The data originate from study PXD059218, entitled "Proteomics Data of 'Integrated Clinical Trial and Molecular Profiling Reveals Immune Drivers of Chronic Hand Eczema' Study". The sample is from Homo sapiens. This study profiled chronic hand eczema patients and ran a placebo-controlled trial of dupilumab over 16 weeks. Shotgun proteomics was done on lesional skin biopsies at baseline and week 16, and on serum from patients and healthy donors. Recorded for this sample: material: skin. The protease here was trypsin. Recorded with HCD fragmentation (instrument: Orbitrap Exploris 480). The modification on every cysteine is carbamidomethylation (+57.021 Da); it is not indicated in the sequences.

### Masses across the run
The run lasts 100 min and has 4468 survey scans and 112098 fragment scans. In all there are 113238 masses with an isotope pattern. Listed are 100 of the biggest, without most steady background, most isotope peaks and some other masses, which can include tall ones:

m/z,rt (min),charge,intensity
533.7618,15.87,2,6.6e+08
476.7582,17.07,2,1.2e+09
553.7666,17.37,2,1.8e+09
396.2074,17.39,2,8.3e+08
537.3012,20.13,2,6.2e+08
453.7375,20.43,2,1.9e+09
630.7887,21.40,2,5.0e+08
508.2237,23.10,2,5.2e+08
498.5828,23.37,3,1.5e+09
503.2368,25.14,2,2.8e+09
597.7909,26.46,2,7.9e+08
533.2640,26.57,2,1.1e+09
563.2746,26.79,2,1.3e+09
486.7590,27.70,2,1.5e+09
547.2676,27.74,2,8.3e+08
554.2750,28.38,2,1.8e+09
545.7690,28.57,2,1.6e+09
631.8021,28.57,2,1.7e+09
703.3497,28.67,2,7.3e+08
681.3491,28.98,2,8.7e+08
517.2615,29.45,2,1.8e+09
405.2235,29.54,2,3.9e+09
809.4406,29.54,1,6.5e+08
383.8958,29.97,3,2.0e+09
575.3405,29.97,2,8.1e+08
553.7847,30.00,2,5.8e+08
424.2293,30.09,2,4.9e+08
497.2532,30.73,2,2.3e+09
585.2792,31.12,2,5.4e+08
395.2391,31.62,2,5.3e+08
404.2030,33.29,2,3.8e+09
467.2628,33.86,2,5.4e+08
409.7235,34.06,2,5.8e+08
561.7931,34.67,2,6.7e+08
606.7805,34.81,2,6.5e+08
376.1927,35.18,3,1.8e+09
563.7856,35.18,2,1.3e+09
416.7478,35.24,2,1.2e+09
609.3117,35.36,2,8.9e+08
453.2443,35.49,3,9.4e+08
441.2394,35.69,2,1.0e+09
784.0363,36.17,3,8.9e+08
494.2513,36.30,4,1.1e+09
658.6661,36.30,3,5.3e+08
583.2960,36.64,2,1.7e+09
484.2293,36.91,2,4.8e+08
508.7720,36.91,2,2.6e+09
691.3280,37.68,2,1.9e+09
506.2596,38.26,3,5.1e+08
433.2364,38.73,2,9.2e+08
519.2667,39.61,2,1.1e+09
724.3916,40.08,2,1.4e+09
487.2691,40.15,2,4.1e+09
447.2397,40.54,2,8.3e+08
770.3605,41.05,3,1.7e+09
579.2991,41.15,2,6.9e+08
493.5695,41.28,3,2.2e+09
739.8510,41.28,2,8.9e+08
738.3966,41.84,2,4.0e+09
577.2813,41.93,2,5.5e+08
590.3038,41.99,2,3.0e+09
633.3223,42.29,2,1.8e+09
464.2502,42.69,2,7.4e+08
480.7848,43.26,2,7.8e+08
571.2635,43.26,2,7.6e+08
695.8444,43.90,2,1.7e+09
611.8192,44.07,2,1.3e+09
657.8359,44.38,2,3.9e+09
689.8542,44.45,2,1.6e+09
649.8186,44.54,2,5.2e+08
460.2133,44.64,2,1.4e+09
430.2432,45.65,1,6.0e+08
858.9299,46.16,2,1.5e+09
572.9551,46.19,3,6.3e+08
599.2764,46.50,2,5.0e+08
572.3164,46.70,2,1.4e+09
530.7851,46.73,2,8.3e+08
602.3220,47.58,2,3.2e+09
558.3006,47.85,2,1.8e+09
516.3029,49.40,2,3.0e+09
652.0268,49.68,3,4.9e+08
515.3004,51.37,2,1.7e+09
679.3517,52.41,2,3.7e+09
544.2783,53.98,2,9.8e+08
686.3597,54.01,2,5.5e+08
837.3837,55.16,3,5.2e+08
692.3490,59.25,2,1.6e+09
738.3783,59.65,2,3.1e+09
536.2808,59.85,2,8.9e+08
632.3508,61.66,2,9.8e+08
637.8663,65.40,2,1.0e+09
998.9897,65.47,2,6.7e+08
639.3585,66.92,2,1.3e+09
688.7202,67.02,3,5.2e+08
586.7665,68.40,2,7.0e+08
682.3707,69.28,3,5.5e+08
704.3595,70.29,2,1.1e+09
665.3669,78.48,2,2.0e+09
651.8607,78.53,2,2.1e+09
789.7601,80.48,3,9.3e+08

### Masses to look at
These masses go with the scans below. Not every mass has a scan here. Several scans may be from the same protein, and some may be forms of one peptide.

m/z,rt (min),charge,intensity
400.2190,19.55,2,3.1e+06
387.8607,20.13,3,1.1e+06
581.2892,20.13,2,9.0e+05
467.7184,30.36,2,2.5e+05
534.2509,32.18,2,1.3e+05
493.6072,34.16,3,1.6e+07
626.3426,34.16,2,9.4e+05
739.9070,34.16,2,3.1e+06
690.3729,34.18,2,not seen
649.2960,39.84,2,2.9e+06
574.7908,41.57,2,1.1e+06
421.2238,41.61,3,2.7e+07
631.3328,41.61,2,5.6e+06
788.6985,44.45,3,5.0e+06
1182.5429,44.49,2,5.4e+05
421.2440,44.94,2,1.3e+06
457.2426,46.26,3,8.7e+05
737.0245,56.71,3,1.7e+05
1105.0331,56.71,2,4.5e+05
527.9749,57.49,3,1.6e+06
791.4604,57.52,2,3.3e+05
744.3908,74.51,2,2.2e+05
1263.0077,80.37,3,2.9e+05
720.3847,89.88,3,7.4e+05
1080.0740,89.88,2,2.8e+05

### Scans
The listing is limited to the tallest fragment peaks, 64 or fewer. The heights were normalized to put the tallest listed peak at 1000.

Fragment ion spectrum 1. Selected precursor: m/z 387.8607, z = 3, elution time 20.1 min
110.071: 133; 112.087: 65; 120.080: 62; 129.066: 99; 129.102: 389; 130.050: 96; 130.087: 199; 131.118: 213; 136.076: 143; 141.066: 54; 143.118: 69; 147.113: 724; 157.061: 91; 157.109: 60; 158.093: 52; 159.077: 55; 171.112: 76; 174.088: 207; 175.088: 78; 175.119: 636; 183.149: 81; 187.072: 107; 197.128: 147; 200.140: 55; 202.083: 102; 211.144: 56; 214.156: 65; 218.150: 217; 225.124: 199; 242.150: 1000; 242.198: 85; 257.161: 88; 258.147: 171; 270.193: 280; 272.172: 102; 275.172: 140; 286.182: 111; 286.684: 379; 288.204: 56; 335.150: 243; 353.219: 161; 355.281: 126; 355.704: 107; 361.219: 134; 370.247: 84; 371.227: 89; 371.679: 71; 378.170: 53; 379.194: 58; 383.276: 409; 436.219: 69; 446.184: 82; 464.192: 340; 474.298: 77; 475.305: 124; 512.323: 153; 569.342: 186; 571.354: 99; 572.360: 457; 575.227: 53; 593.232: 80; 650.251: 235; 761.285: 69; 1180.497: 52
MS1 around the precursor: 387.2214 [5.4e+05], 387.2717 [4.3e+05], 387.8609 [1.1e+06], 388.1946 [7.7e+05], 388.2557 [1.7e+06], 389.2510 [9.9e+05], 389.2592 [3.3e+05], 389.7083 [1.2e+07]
Top hit: RLLEGEECR
Match probability: 99%
Fragment assignments:
- y1 +R, 175.12
- y2 +C, 335.15
- y3 +E, 464.19
- y4 +E, 593.23
- y5 +G, 650.25
- b2 +RL, 270.19
- b3 +L, 383.28
- b4 +E, 512.32
- b5 +G, 569.34
- y1-H2O, 157.11
- y1-NH3, 158.09
- y3-H2O, 446.18
- y4-H2O, 575.23
- y6-H2O, 761.29
- a2, 242.20
- a3, 355.28
- Imm-R-NH3, 112.09

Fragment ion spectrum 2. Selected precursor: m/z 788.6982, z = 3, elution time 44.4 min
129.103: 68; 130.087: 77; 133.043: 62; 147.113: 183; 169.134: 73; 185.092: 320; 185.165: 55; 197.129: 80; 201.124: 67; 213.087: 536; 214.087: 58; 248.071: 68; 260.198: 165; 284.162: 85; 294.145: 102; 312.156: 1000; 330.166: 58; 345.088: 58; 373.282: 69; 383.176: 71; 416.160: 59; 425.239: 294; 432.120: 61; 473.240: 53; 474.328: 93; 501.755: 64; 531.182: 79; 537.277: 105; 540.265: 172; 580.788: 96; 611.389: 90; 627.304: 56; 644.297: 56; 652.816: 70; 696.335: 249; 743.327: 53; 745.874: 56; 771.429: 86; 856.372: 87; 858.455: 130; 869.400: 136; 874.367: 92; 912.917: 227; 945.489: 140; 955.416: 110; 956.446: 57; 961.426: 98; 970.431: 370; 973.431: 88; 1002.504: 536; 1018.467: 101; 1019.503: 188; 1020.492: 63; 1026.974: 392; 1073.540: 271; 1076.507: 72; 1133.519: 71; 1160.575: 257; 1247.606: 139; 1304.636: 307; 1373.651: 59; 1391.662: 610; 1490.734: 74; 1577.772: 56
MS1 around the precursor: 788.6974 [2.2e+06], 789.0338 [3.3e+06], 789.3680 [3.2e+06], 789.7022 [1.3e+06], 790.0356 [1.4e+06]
Top hit: DPVLDSCSVSGSSAGSSCHTILK
Match probability: 99%
Fragment assignments:
- y1 +K, 147.11
- y2 +L, 260.20
- y3 +I, 373.28
- y4 +T, 474.33
- y5 +H, 611.39
- y6 +C, 771.43
- y7 +S, 858.46
- y8 +S, 945.49
- y8^2, 473.24
- y9 +G, 1002.50
- y9^2, 501.76
- y10 +A, 1073.54
- y10^2, 537.28
- y11 +S, 1160.58
- y11^2, 580.79
- y12 +S, 1247.61
- y13 +G, 1304.64
- y13^2, 652.82
- y14 +S, 1391.66
- y14^2, 696.34
- y15 +V, 1490.73
- y15^2, 745.87
- y16 +S, 1577.77
- y17^2 +C, 869.40
- y18^2 +S, 912.92
- y19^2 +D, 970.43
- y20^2 +L, 1026.97
- y21^2 +V, 1076.51
- b2 +DP, 213.09
- b3 +V, 312.16
- b4 +L, 425.24
- b5 +D, 540.27
- b6 +S, 627.30
- b8 +CS, 874.37
- b9 +V, 973.43
- y1-H2O, 129.10
- y1-NH3, 130.09
- y13-NH3^2, 644.30
- y14-H2O, 1373.65
- y19-H2O^2, 961.43
- y20-NH3^2, 1018.47
- b3-H2O, 294.15
- b9-H2O, 955.42
- a2, 185.09
- a3, 284.16
- PV-CO internal, 169.13
- PV internal, 197.13
- SC internal, 248.07
- Imm-C(cam), 133.04

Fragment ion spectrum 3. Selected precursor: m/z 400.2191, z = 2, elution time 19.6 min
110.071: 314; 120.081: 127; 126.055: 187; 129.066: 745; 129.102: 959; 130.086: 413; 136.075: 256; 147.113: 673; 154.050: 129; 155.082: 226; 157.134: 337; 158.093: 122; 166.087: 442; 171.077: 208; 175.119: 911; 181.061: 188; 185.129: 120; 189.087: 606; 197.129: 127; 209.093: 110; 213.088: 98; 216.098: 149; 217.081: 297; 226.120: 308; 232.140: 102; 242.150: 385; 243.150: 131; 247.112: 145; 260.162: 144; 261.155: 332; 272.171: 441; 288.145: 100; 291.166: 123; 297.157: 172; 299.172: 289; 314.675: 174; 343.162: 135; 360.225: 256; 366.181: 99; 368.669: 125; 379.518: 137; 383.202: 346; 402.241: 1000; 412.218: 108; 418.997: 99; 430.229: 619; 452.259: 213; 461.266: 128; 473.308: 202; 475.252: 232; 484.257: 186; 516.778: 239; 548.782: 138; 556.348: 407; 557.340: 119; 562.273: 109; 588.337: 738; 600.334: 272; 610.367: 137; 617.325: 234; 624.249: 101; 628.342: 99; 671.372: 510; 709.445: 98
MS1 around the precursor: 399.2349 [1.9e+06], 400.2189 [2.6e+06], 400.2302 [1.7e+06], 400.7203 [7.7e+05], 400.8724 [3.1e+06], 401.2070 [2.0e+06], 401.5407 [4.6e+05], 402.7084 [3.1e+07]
Top hit: QAEPVQK
Match probability: 65%
Fragment assignments:
- y1 +K, 147.11
- y5, 600.33
- y6 +A, 671.37
- y1-H2O, 129.10
- y1-NH3, 130.09

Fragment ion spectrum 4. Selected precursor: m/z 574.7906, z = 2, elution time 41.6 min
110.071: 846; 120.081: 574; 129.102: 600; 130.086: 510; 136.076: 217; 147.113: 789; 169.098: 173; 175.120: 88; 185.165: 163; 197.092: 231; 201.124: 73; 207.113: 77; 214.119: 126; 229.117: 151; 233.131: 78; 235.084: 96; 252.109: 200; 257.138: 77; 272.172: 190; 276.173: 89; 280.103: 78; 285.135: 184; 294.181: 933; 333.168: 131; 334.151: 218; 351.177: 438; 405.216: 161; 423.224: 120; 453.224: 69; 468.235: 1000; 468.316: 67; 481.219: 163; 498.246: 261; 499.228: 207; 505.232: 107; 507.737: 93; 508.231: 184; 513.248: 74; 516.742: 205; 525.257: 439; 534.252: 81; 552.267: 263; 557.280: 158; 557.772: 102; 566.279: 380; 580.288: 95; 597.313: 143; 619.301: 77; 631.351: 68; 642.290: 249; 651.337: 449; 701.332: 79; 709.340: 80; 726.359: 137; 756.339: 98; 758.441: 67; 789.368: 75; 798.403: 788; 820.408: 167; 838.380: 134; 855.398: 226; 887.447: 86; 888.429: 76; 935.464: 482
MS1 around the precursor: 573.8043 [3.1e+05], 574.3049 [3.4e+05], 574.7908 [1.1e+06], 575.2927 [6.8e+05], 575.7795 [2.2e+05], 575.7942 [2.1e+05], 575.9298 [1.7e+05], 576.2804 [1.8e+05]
Top hit: VNHFVEEFK
Match probability: 99%
Fragment assignments:
- y1 +K, 147.11
- y2 +F, 294.18
- y3 +E, 423.22
- y4 +E, 552.27
- y5 +V, 651.34
- y6 +F, 798.40
- y7 +H, 935.46
- y7^2, 468.24
- y8^2 +N, 525.26
- b2 +VN, 214.12
- b3 +H, 351.18
- b4 +F, 498.25
- b5 +V, 597.31
- b6 +E, 726.36
- b7 +E, 855.40
- y1-H2O, 129.10
- y1-NH3, 130.09
- y2-H2O, 276.17
- y3-H2O, 405.22
- y4-H2O, 534.25
- y8-NH3^2, 516.74
- b2-NH3, 197.09
- b3-H2O, 333.17
- b3-NH3, 334.15
- b4-NH3, 481.22
- b5-NH3, 580.29
- b7-NH3, 838.38
- precursor-NH3^2, 566.28
- VE-CO internal, 201.12
- VE internal, 229.12
- NH internal, 252.11
- HF-CO internal, 257.14
- HF internal, 285.14
- FVEE internal, 505.23
- HFVE internal, 513.25
- Imm-H, 110.07
- Imm-F, 120.08

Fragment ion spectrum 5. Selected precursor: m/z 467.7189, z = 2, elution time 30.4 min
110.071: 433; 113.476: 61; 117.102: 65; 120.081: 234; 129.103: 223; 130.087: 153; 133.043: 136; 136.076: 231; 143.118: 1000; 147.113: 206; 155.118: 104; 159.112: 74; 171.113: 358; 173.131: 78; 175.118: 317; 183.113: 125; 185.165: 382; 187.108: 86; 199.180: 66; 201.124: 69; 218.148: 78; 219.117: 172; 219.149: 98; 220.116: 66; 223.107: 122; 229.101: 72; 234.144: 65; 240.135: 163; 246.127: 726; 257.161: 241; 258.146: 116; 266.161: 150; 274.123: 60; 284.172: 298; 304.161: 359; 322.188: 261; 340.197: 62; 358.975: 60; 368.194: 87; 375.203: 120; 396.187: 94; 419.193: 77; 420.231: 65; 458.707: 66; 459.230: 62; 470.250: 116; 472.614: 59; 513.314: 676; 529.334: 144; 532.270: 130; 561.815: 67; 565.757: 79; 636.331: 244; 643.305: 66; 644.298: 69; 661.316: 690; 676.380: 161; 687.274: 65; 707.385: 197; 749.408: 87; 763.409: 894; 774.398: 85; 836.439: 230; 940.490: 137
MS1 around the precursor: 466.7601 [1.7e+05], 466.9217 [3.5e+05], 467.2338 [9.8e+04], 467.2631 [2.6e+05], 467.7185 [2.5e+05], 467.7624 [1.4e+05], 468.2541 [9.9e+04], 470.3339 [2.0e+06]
Top hit: CIELDER
Match probability: 99%
Fragment assignments:
- y1 +R, 175.12
- y2 +E, 304.16
- y3 +D, 419.19
- y4 +L, 532.27
- y5 +E, 661.32
- y6 +I, 774.40
- b2 +CI, 274.12
- y5-H2O, 643.31
- y5-NH3, 644.30
- a1, 133.04
- a2, 246.13
- precursor-H2O^2, 458.71

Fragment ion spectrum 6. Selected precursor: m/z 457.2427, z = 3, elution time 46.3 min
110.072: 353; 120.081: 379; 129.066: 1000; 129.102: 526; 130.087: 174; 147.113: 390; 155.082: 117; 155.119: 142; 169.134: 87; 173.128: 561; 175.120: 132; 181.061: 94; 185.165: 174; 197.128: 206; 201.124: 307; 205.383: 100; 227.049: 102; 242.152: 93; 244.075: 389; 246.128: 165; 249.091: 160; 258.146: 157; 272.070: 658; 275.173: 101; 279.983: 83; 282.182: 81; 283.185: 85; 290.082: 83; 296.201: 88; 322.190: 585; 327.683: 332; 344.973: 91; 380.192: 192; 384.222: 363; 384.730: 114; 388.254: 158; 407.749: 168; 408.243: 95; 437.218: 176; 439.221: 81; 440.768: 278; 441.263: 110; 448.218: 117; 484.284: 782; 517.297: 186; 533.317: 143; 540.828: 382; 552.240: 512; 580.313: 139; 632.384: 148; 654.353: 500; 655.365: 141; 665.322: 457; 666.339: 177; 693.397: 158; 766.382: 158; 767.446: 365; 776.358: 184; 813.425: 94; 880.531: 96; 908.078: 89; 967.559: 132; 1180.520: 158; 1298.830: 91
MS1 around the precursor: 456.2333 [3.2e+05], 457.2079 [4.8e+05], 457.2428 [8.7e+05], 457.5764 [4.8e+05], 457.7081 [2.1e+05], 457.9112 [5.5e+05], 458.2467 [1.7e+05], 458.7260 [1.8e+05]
Top hit: ECLSILHEIQK
Match probability: 99%
Fragment assignments:
- y1 +K, 147.11
- y2 +Q, 275.17
- y3 +I, 388.25
- y4 +E, 517.30
- y5 +H, 654.35
- y5^2, 327.68
- y6 +L, 767.45
- y6^2, 384.22
- y7 +I, 880.53
- y7^2, 440.77
- y8 +S, 967.56
- y8^2, 484.28
- y9^2 +L, 540.83
- b2 +EC, 290.08
- y1-H2O, 129.10
- y1-NH3, 130.09
- y2-NH3, 258.15
- b2-H2O, 272.07
- LHE internal, 380.19
- Imm-H, 110.07

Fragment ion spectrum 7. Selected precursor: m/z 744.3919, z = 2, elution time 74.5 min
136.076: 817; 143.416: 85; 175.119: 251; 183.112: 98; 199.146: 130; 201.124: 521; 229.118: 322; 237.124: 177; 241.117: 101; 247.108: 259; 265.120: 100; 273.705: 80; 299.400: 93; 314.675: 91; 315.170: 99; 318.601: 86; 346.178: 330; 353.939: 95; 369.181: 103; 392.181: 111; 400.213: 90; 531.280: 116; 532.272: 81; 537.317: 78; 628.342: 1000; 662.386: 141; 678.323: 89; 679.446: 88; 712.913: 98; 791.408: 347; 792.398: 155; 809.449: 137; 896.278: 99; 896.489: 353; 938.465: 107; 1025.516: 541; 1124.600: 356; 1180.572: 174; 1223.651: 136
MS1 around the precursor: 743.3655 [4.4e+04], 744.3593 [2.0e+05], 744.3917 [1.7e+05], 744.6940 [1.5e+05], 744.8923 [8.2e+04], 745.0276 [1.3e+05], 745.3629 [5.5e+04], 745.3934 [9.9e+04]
Top hit: YTVVESFSSLLSR
Match probability: 99%
Fragment assignments:
- y1 +R, 175.12
- y6, 662.39
- y7 +F, 809.45
- y8 +S, 896.49
- y9 +E, 1025.52
- y10 +V, 1124.60
- y11 +V, 1223.65
- b2 +YT, 265.12
- b2-H2O, 247.11
- b3-H2O, 346.18
- a2, 237.12
- TV-H2O internal, 183.11
- VV internal, 199.15
- TV internal, 201.12
- VE internal, 229.12
- Imm-Y, 136.08

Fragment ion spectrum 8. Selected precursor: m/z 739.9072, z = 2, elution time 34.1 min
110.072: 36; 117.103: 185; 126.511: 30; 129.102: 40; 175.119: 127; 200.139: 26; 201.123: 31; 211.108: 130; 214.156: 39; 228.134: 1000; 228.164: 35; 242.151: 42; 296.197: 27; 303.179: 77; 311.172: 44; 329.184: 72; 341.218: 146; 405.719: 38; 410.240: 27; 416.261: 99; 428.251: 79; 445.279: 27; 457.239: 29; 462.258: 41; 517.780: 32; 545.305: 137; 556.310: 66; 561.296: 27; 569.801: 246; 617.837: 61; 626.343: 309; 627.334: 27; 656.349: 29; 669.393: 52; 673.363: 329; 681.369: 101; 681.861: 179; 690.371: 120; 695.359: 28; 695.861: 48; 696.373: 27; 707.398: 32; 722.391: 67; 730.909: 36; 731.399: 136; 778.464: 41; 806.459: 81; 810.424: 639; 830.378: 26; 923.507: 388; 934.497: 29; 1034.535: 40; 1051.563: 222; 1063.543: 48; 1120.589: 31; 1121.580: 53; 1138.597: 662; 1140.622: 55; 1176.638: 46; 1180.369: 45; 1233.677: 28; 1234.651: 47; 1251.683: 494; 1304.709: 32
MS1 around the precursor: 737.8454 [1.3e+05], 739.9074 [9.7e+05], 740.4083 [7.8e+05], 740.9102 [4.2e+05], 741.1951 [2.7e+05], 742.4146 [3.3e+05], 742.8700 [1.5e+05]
Top hit: VQISQLHQEIQR
Match probability: 99%
Fragment assignments:
- y1 +R, 175.12
- y2 +Q, 303.18
- y3 +I, 416.26
- y4 +E, 545.31
- y5 +Q, 673.36
- y6 +H, 810.42
- y6^2, 405.72
- y7 +L, 923.51
- y7^2, 462.26
- y8 +Q, 1051.56
- y9 +S, 1138.60
- y9^2, 569.80
- y10 +I, 1251.68
- y10^2, 626.34
- y11^2 +Q, 690.37
- b2 +VQ, 228.13
- b3 +I, 341.22
- b4 +S, 428.25
- b5 +Q, 556.31
- b6 +L, 669.39
- b7 +H, 806.46
- b9 +QE, 1063.54
- b10 +I, 1176.64
- b11 +Q, 1304.71
- y8-NH3, 1034.54
- y8-NH3^2, 517.78
- y9-H2O, 1120.59
- y9-NH3, 1121.58
- y9-NH3^2, 561.30
- y10-H2O, 1233.68
- y10-NH3, 1234.65
- y10-NH3^2, 617.84
- y11-H2O^2, 681.37
- y11-NH3^2, 681.86
- b2-NH3, 211.11
- b4-H2O, 410.24
- a2, 200.14
- precursor-H2O^2, 730.91
- precursor-NH3^2, 731.40
- IS internal, 201.12
- QI-CO internal, 214.16
- QI internal, 242.15
- QIS-H2O internal, 311.17
- QIS internal, 329.18
- QISQ internal, 457.24
- Imm-H, 110.07

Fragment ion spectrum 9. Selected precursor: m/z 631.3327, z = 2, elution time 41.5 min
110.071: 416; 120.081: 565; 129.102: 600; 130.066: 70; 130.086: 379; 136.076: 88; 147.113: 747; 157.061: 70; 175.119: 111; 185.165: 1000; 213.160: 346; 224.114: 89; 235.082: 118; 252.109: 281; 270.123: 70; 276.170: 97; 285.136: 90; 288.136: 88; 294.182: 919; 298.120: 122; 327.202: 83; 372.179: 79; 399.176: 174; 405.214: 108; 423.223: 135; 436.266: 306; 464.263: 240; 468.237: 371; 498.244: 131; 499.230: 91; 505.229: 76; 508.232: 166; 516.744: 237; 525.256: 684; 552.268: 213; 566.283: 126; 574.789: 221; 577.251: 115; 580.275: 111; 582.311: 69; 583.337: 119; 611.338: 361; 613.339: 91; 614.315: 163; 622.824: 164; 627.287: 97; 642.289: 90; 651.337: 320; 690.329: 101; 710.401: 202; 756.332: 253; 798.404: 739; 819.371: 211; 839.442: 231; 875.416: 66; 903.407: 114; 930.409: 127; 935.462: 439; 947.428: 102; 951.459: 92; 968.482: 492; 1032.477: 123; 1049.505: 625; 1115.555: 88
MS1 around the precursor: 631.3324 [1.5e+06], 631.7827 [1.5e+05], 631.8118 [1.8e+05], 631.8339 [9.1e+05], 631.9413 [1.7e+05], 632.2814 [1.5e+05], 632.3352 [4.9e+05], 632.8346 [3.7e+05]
Against scan 4, the neutral mass is about 113.08 Da heavier. Shared peaks include scan 4's y2, y3, y4, y5, y6, y7, y7^2 and y8^2. Shifted by that mass: scan 4's b2 to 327.20 (b3 here), b3 to 464.26 (b4 here), b4 to 611.34 (b5 here), b5 to 710.40 (b6 here), b6 to 839.44 (b7 here).
Top hit: LVNHFVEEFK
Match probability: 99%
Fragment assignments:
- y1 +K, 147.11
- y2 +F, 294.18
- y3 +E, 423.22
- y4 +E, 552.27
- y5 +V, 651.34
- y6 +F, 798.40
- y7 +H, 935.46
- y7^2, 468.24
- y8 +N, 1049.51
- y8^2, 525.26
- y9^2 +V, 574.79
- b2 +LV, 213.16
- b3 +N, 327.20
- b4 +H, 464.26
- b5 +F, 611.34
- b6 +V, 710.40
- b7 +E, 839.44
- b8 +E, 968.48
- b9 +F, 1115.56
- y1-H2O, 129.10
- y1-NH3, 130.09
- y2-H2O, 276.17
- y3-H2O, 405.21
- y8-NH3, 1032.48
- y8-NH3^2, 516.74
- y9-NH3^2, 566.28
- b8-NH3, 951.46
- a2, 185.17
- a4, 436.27
- a5, 583.34
- precursor-NH3^2, 622.82
- NH-CO internal, 224.11
- NH internal, 252.11
- HF internal, 285.14
- NHF internal, 399.18
- VNHF internal, 498.24
- FVEE internal, 505.23
- Imm-H, 110.07
- Imm-F, 120.08
Likely interfering peptide: EWQELDDAEK, charge 2, m/z 631.78; its peaks: y5 577.25, y6 690.33, y7 819.37, y8 947.43

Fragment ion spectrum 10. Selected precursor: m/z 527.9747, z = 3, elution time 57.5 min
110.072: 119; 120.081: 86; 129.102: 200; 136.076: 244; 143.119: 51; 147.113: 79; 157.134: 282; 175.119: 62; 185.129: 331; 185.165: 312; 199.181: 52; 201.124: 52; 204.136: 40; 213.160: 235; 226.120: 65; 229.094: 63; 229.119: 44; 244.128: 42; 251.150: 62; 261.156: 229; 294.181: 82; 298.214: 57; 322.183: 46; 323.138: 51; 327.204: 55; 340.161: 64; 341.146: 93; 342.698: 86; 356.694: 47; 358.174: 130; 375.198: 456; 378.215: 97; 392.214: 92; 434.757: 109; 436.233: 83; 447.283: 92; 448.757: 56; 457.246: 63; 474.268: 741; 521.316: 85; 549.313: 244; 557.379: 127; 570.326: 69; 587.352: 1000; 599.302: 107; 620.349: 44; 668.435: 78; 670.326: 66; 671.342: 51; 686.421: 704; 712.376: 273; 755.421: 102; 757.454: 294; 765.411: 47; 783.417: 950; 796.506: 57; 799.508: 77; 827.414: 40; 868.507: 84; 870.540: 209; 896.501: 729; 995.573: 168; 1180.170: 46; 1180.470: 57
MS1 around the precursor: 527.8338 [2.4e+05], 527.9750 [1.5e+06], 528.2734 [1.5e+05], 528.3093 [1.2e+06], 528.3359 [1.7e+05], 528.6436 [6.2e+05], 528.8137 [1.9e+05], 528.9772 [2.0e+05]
Top hit: GLQHLYALVLVNNK
Match probability: 99%
Fragment assignments:
- y1 +K, 147.11
- y2 +N, 261.16
- y3 +N, 375.20
- y4 +V, 474.27
- y5 +L, 587.35
- y5^2, 294.18
- y6 +V, 686.42
- y7 +L, 799.51
- y8 +A, 870.54
- b4, 436.23
- b5 +L, 549.31
- b6 +Y, 712.38
- b6^2, 356.69
- b7 +A, 783.42
- b7^2, 392.21
- b8 +L, 896.50
- b8^2, 448.76
- b9 +V, 995.57
- y1-H2O, 129.10
- y2-NH3, 244.13
- y3-NH3, 358.17
- y4-NH3, 457.25
- y5-NH3, 570.33
- b7-H2O, 765.41
- a2, 143.12
- a7, 755.42
- a8, 868.51
- AL-CO internal, 157.13
- AL internal, 185.13
- LV-CO internal, 185.17
- LV internal, 213.16
- NN internal, 229.09
- HL internal, 251.15
- LVN internal, 327.20
- Imm-H, 110.07
- Imm-Y, 136.08

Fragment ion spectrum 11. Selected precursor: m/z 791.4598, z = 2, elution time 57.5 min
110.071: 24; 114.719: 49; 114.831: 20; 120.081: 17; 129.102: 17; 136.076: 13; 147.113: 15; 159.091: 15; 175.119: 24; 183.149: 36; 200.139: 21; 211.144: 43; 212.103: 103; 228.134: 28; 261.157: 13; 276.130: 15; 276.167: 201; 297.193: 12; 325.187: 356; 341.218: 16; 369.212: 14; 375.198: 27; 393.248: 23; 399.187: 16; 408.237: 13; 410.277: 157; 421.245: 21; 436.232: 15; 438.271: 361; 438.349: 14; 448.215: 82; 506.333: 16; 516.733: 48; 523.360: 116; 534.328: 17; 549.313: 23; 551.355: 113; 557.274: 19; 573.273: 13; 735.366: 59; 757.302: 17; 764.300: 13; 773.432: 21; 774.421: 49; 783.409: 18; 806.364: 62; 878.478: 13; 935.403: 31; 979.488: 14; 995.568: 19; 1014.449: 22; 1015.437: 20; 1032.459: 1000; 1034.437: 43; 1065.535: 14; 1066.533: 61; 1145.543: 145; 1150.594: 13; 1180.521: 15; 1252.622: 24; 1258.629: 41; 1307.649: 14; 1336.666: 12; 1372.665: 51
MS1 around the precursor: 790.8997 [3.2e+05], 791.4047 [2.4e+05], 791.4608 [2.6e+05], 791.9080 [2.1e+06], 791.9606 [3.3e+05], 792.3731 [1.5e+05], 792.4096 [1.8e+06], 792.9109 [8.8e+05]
The same neutral mass as scan 10, in a different charge state and at about the same time. Recurring here: that scan's b4, b5, b7, b9, y1, y2 and y3.
Top hit: GLQHLYALVLVNNK
Match probability: 90%
Fragment assignments:
- y1 +K, 147.11
- y2 +N, 261.16
- y3 +N, 375.20
- b4, 436.23
- b5 +L, 549.31
- b7 +YA, 783.41
- b9 +LV, 995.57
- y1-H2O, 129.10
- b8-H2O, 878.48
- a4, 408.24
- Imm-H, 110.07
- Imm-Y, 136.08
Likely interfering peptide: IPNLLPEGSVDGDTR, charge 2, m/z 791.91; its peaks: y1 175.12, b2 211.14, y2 276.17, b3 325.19, b4 438.27, y4 448.22, b5 551.36, y8 806.36, y9 935.40, y10 1032.46, y11 1145.54, y12 1258.63, b13 1307.65, y13 1372.67

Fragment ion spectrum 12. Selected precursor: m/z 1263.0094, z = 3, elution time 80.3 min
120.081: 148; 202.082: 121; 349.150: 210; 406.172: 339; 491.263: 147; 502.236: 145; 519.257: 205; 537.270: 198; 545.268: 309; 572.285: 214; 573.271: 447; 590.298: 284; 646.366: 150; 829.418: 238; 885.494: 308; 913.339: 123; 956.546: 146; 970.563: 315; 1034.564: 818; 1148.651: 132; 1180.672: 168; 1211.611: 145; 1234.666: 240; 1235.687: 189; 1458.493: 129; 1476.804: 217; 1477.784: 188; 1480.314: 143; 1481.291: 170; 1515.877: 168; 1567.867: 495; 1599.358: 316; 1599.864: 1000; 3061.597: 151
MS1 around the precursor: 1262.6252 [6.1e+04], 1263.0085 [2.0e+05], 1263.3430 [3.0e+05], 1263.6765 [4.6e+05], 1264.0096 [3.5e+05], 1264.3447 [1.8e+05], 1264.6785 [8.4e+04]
Top hit: NSFGLAPAAPLQVHAPLSPNQTVEISLPLSTVGSVM(ox)K
Match probability: 90%
Fragment assignments:
- y5, 537.27
- y10, 1034.56
- y12 +SL, 1234.67
- y14 +EI, 1476.80
- y31^2, 1599.36
- b2 +NS, 202.08
- b3 +F, 349.15
- b4 +G, 406.17
- b5 +L, 519.26
- b6 +A, 590.30
- b9 +PAA, 829.42
- y10-CH4SO, 970.56
- b5-NH3, 502.24
- b6-H2O, 572.29
- b6-NH3, 573.27
- b24-H2O^2, 1211.61
- a5, 491.26
- PLQVHA internal, 646.37
- Imm-F, 120.08
- y31^2 iso1, 1599.86

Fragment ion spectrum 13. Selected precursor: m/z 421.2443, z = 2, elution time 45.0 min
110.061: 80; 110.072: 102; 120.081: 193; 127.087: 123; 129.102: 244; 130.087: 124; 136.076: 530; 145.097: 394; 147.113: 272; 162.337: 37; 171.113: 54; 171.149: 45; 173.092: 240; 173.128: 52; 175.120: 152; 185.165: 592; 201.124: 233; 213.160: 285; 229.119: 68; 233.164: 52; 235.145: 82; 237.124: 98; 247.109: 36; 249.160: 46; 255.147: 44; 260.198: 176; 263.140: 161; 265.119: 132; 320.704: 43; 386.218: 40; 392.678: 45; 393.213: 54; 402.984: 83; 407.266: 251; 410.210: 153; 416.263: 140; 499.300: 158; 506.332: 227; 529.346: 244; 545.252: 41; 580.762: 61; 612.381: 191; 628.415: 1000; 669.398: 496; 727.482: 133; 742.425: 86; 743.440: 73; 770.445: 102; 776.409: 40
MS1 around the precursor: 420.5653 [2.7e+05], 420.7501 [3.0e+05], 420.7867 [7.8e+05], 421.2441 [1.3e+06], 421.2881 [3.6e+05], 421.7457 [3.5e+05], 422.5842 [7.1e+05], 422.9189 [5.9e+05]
Top hit: ATYVFLK
Match probability: 99%
Fragment assignments:
- y1 +K, 147.11
- y2 +L, 260.20
- y3 +F, 407.27
- y4 +V, 506.33
- y5 +Y, 669.40
- y6 +T, 770.45
- b2 +AT, 173.09
- y1-H2O, 129.10
- y1-NH3, 130.09
- a2, 145.10
- YVF internal, 410.21
- Imm-F, 120.08
- Imm-Y, 136.08

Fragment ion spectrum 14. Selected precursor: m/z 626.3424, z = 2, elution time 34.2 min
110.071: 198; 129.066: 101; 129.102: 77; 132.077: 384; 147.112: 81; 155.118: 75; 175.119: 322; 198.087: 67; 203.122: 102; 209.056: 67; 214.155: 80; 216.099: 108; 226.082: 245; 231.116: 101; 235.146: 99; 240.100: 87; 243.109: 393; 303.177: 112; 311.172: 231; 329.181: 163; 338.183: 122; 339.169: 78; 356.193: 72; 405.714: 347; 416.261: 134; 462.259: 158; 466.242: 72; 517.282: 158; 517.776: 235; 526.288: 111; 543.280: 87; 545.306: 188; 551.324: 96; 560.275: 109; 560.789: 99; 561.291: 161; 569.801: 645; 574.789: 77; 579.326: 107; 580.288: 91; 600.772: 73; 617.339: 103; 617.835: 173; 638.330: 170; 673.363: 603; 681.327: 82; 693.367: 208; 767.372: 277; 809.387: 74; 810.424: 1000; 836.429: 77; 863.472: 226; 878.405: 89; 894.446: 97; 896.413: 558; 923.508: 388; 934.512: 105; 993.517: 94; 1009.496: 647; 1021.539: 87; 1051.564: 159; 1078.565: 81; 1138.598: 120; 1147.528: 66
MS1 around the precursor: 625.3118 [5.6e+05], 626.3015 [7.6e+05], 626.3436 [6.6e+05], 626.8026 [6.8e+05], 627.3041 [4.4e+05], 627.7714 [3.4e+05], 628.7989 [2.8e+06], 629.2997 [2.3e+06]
Relative to scan 8, this peptide measures about 227.13 Da lighter. The two peak together, so the shorter may have broken off the longer in the ion source. Recurring here: scan 8's y5, y6, y6^2, y7, y7^2, y8, y9 and y9^2. Moved by the same mass: that scan's b5 to 329.18 (b3 here), b7 to 579.33 (b5 here), b9 to 836.43 (b7 here).
Top hit: ISQLHQEIQR
Match probability: 99%
Fragment assignments:
- y1 +R, 175.12
- y2 +Q, 303.18
- y3 +I, 416.26
- y4 +E, 545.31
- y5 +Q, 673.36
- y6 +H, 810.42
- y6^2, 405.71
- y7 +L, 923.51
- y7^2, 462.26
- y8 +Q, 1051.56
- y8^2, 526.29
- y9 +S, 1138.60
- y9^2, 569.80
- b3 +ISQ, 329.18
- b5 +LH, 579.33
- b7 +QE, 836.43
- y8-H2O^2, 517.28
- y8-NH3^2, 517.78
- y9-H2O^2, 560.79
- y9-NH3^2, 561.29
- b3-H2O, 311.17
- precursor-H2O^2, 617.34
- precursor-NH3^2, 617.84
- SQ-H2O internal, 198.09
- SQ internal, 216.10
- SQLH internal, 466.24
- Imm-H, 110.07

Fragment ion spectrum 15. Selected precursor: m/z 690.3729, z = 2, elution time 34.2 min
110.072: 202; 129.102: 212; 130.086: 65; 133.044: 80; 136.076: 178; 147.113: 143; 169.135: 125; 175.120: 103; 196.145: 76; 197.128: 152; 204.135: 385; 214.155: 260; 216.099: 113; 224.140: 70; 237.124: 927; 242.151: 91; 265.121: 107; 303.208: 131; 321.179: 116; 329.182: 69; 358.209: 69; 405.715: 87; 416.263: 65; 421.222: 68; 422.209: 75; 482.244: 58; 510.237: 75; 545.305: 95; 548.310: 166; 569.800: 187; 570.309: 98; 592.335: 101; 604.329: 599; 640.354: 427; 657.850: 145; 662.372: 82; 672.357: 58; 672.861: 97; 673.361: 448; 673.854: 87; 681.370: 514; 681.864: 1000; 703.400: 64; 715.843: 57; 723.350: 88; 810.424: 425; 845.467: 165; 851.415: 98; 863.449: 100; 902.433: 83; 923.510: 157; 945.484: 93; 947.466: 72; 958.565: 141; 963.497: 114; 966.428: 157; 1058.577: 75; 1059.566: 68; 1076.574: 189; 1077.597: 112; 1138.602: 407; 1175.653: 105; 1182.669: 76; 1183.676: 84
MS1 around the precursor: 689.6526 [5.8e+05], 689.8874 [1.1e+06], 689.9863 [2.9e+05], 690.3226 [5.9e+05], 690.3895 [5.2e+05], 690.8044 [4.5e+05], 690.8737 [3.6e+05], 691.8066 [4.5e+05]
Relative to scan 8, this peptide measures about 99.07 Da lighter. Recurring here: scan 8's y3, y4, y5, y6, y6^2, y7, y9 and y9^2. Moved by the same mass: that scan's b3 to 242.15 (b2 here), b4 to 329.18 (b3 here).
Top hit: QISQLHQEIQR
Match probability: 99%
Fragment assignments:
- y1 +R, 175.12
- y3 +IQ, 416.26
- y4 +E, 545.31
- y5 +Q, 673.36
- y6 +H, 810.42
- y6^2, 405.72
- y7 +L, 923.51
- y9 +SQ, 1138.60
- y9^2, 569.80
- b2 +QI, 242.15
- b3 +S, 329.18
- b2-H2O, 224.14
- b8-NH3, 947.47
- b9-H2O, 1059.57
- a2, 214.16
- precursor-H2O^2, 681.37
- precursor-NH3^2, 681.86
- Imm-H, 110.07

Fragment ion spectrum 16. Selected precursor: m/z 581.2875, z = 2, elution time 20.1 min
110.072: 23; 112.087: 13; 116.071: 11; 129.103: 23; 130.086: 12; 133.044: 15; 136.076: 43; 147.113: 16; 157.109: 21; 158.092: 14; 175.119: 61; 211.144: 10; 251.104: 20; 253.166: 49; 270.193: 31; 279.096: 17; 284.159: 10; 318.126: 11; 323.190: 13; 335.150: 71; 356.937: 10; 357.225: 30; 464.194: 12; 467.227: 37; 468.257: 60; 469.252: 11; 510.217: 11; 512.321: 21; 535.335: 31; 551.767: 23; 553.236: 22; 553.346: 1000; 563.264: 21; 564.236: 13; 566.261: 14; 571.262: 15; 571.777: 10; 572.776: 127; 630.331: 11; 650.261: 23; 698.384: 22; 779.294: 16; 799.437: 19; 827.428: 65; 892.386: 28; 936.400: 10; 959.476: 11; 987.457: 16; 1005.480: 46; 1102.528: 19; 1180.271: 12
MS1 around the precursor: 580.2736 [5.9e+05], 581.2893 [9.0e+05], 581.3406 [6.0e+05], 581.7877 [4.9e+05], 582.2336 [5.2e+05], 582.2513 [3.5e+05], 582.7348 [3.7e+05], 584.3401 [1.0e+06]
The same neutral mass as scan 1, at another charge and at about the same time. Shared peaks include that scan's b2, b4, y1, y2, y3 and y5.
Top hit: RLLEGEECR
Match probability: 99%
Fragment assignments:
- y1 +R, 175.12
- y2 +C, 335.15
- y3 +E, 464.19
- y5 +GE, 650.26
- y6 +E, 779.29
- y7 +L, 892.39
- b2 +RL, 270.19
- b4 +LE, 512.32
- b6 +GE, 698.38
- b7 +E, 827.43
- b8 +C, 987.46
- y1-H2O, 157.11
- y1-NH3, 158.09
- y2-NH3, 318.13
- b2-NH3, 253.17
- a7, 799.44
- precursor-NH3^2, 572.78
- Imm-R-NH3, 112.09
- Imm-C(cam), 133.04

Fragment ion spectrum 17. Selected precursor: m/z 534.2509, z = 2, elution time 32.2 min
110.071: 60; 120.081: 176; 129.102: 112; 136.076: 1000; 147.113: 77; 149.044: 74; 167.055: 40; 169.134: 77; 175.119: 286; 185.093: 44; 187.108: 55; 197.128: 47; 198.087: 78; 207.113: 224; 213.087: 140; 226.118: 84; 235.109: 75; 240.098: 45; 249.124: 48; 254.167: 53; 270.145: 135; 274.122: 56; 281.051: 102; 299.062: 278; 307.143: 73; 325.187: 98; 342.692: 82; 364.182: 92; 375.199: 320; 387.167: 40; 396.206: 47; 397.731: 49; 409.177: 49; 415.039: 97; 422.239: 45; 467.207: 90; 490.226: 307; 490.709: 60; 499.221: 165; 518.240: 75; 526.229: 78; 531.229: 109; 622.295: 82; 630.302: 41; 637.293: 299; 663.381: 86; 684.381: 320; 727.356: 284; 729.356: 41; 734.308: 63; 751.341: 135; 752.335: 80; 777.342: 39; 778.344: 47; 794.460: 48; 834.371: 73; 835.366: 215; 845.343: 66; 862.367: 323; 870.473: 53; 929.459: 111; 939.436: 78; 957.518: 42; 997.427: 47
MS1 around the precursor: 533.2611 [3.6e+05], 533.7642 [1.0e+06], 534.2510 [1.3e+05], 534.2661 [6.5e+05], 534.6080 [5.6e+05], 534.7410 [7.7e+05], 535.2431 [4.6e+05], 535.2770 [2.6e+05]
Top hit: QPDPVSHCK
Match probability: 90%
Fragment assignments:
- y1 +K, 147.11
- y2 +C, 307.14
- y4 +SH, 531.23
- y5 +V, 630.30
- y6 +P, 727.36
- y6^2, 364.18
- y8 +PD, 939.44
- b2 +QP, 226.12
- y1-H2O, 129.10
- Imm-H, 110.07

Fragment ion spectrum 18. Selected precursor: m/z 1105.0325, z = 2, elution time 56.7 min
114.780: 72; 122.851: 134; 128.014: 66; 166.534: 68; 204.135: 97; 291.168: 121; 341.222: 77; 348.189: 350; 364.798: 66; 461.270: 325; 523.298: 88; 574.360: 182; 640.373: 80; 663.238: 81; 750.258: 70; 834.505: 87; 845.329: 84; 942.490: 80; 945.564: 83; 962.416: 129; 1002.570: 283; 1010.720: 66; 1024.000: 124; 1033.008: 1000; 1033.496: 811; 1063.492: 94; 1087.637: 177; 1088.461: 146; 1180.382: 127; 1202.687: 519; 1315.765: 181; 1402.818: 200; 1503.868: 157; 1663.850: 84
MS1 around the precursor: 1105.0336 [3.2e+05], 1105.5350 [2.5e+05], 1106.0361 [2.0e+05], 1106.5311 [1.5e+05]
Top hit: GSPGSCCTSIVTGGSNIILGSGK
Match probability: 99%
Fragment assignments:
- y2 +GK, 204.14
- y3 +S, 291.17
- y4 +G, 348.19
- y5 +L, 461.27
- y6 +I, 574.36
- y11, 1002.57
- y13 +VT, 1202.69
- y14 +I, 1315.77
- y15 +S, 1402.82
- y16 +T, 1503.87
- y17 +C, 1663.85
- y21^2, 1033.01
- y21-H2O^2, 1024.00
- b11-H2O, 1088.46
- NII internal, 341.22

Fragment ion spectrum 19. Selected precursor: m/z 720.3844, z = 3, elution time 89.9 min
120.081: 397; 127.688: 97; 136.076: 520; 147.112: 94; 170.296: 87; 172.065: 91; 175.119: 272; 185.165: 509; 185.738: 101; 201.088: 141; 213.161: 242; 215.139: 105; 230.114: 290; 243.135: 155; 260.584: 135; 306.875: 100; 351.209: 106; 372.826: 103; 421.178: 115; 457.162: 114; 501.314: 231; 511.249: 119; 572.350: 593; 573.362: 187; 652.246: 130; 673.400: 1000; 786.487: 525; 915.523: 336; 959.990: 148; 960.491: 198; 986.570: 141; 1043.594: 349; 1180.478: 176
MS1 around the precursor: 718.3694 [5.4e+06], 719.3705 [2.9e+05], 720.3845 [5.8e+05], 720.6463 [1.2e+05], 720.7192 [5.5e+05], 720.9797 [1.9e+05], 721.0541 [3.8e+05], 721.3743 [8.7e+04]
Top hit: LVSFYLETYGAELTANVLR
Match probability: 99%
Fragment assignments:
- y1 +R, 175.12
- y4 +NVL, 501.31
- y5 +A, 572.35
- y6 +T, 673.40
- y7 +L, 786.49
- y8 +E, 915.52
- y9 +A, 986.57
- y10 +G, 1043.59
- b2 +LV, 213.16
- a2, 185.17
- AE internal, 201.09
- LT internal, 215.14
- LE internal, 243.14
- Imm-F, 120.08
- Imm-Y, 136.08

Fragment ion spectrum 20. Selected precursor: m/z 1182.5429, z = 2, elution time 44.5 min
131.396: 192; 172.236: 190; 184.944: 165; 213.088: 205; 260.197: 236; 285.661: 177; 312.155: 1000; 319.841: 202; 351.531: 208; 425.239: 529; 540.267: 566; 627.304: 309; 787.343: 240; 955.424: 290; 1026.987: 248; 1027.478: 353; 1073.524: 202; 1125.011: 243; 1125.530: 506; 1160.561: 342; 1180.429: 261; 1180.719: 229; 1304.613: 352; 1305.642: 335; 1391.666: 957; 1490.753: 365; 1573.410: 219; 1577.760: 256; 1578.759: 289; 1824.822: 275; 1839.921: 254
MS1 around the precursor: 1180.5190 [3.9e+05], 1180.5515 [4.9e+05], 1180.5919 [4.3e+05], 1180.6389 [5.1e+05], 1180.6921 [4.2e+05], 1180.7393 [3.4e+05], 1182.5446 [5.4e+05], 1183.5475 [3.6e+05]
The same neutral mass as scan 2, at another charge and at about the same time. Shared peaks include that scan's y2, y10, y11, y13, y14, y15, y16 and y20^2.
Top hit: DPVLDSCSVSGSSAGSSCHTILK
Match probability: 99%
Fragment assignments:
- y2 +LK, 260.20
- y10, 1073.52
- y11 +S, 1160.56
- y13 +GS, 1304.61
- y14 +S, 1391.67
- y15 +V, 1490.75
- y16 +S, 1577.76
- y18 +SC, 1824.82
- y20^2 +LD, 1026.99
- y22^2 +PV, 1125.01
- b2 +DP, 213.09
- b3 +V, 312.16
- b4 +L, 425.24
- b5 +D, 540.27
- b6 +S, 627.30
- b7 +C, 787.34
- b9-H2O, 955.42
- y16 iso1, 1578.76

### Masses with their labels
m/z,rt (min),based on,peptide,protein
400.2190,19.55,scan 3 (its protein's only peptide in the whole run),QAEPVQK (uncertain),"AARS2, if the peptide is right (rests on one peptide)"
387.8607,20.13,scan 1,RLLEGEECR,KRT78 (or a close relative)
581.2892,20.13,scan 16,RLLEGEECR,KRT78 (or a close relative)
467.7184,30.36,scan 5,CIELDER,COPS3
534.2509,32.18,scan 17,QPDPVSHCK,ITGB1
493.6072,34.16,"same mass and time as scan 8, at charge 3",VQISQLHQEIQR,KRT78 (or a close relative)
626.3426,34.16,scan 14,ISQLHQEIQR,KRT78 (or a close relative)
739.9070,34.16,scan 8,VQISQLHQEIQR,KRT78 (or a close relative)
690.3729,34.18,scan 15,QISQLHQEIQR,KRT78 (or a close relative)
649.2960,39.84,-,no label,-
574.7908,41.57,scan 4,VNHFVEEFK,HSPA1A
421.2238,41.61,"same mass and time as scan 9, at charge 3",LVNHFVEEFK,HSPA1A
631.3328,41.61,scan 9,LVNHFVEEFK,HSPA1A
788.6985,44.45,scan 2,DPVLDSCSVSGSSAGSSCHTILK,KRT78 (or a close relative)
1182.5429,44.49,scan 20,DPVLDSCSVSGSSAGSSCHTILK,KRT78 (or a close relative)
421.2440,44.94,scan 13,ATYVFLK,TTC39B
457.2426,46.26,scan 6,ECLSILHEIQK,TTC39B
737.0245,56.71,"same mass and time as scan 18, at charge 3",GSPGSCCTSIVTGGSNIILGSGK,KRT78 (or a close relative)
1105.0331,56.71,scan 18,GSPGSCCTSIVTGGSNIILGSGK,KRT78 (or a close relative)
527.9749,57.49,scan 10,GLQHLYALVLVNNK,BGN
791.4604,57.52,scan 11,GLQHLYALVLVNNK,BGN
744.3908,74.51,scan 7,YTVVESFSSLLSR,TTC39B
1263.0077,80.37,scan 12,NSFGLAPAAPLQVHAPLSPNQTVEISLPLSTVGSVM(ox)K,AP1B1
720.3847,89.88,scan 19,LVSFYLETYGAELTANVLR,PYCARD
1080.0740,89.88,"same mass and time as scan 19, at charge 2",LVSFYLETYGAELTANVLR,PYCARD

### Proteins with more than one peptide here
- Scans 1, 2, 8, 14, 15, 16, 18 and 20: 6 peptides of Keratin, type II cytoskeletal 78 (KRT78, Q8N1N4). These scans cover residues 327-338, 415-423 and 462-507 of its 520 residues.
- Scans 4 and 9: 2 peptides of Heat shock 70 kDa protein 1A (HSPA1A, P0DMV8). These scans cover residues 237-246 of its 641 residues.
- Scans 6, 7 and 13: 3 peptides of Tetratricopeptide repeat protein 39B (TTC39B, Q5VTQ0). These scans cover residues 210-222, 276-286 and 466-472 of its 682 residues.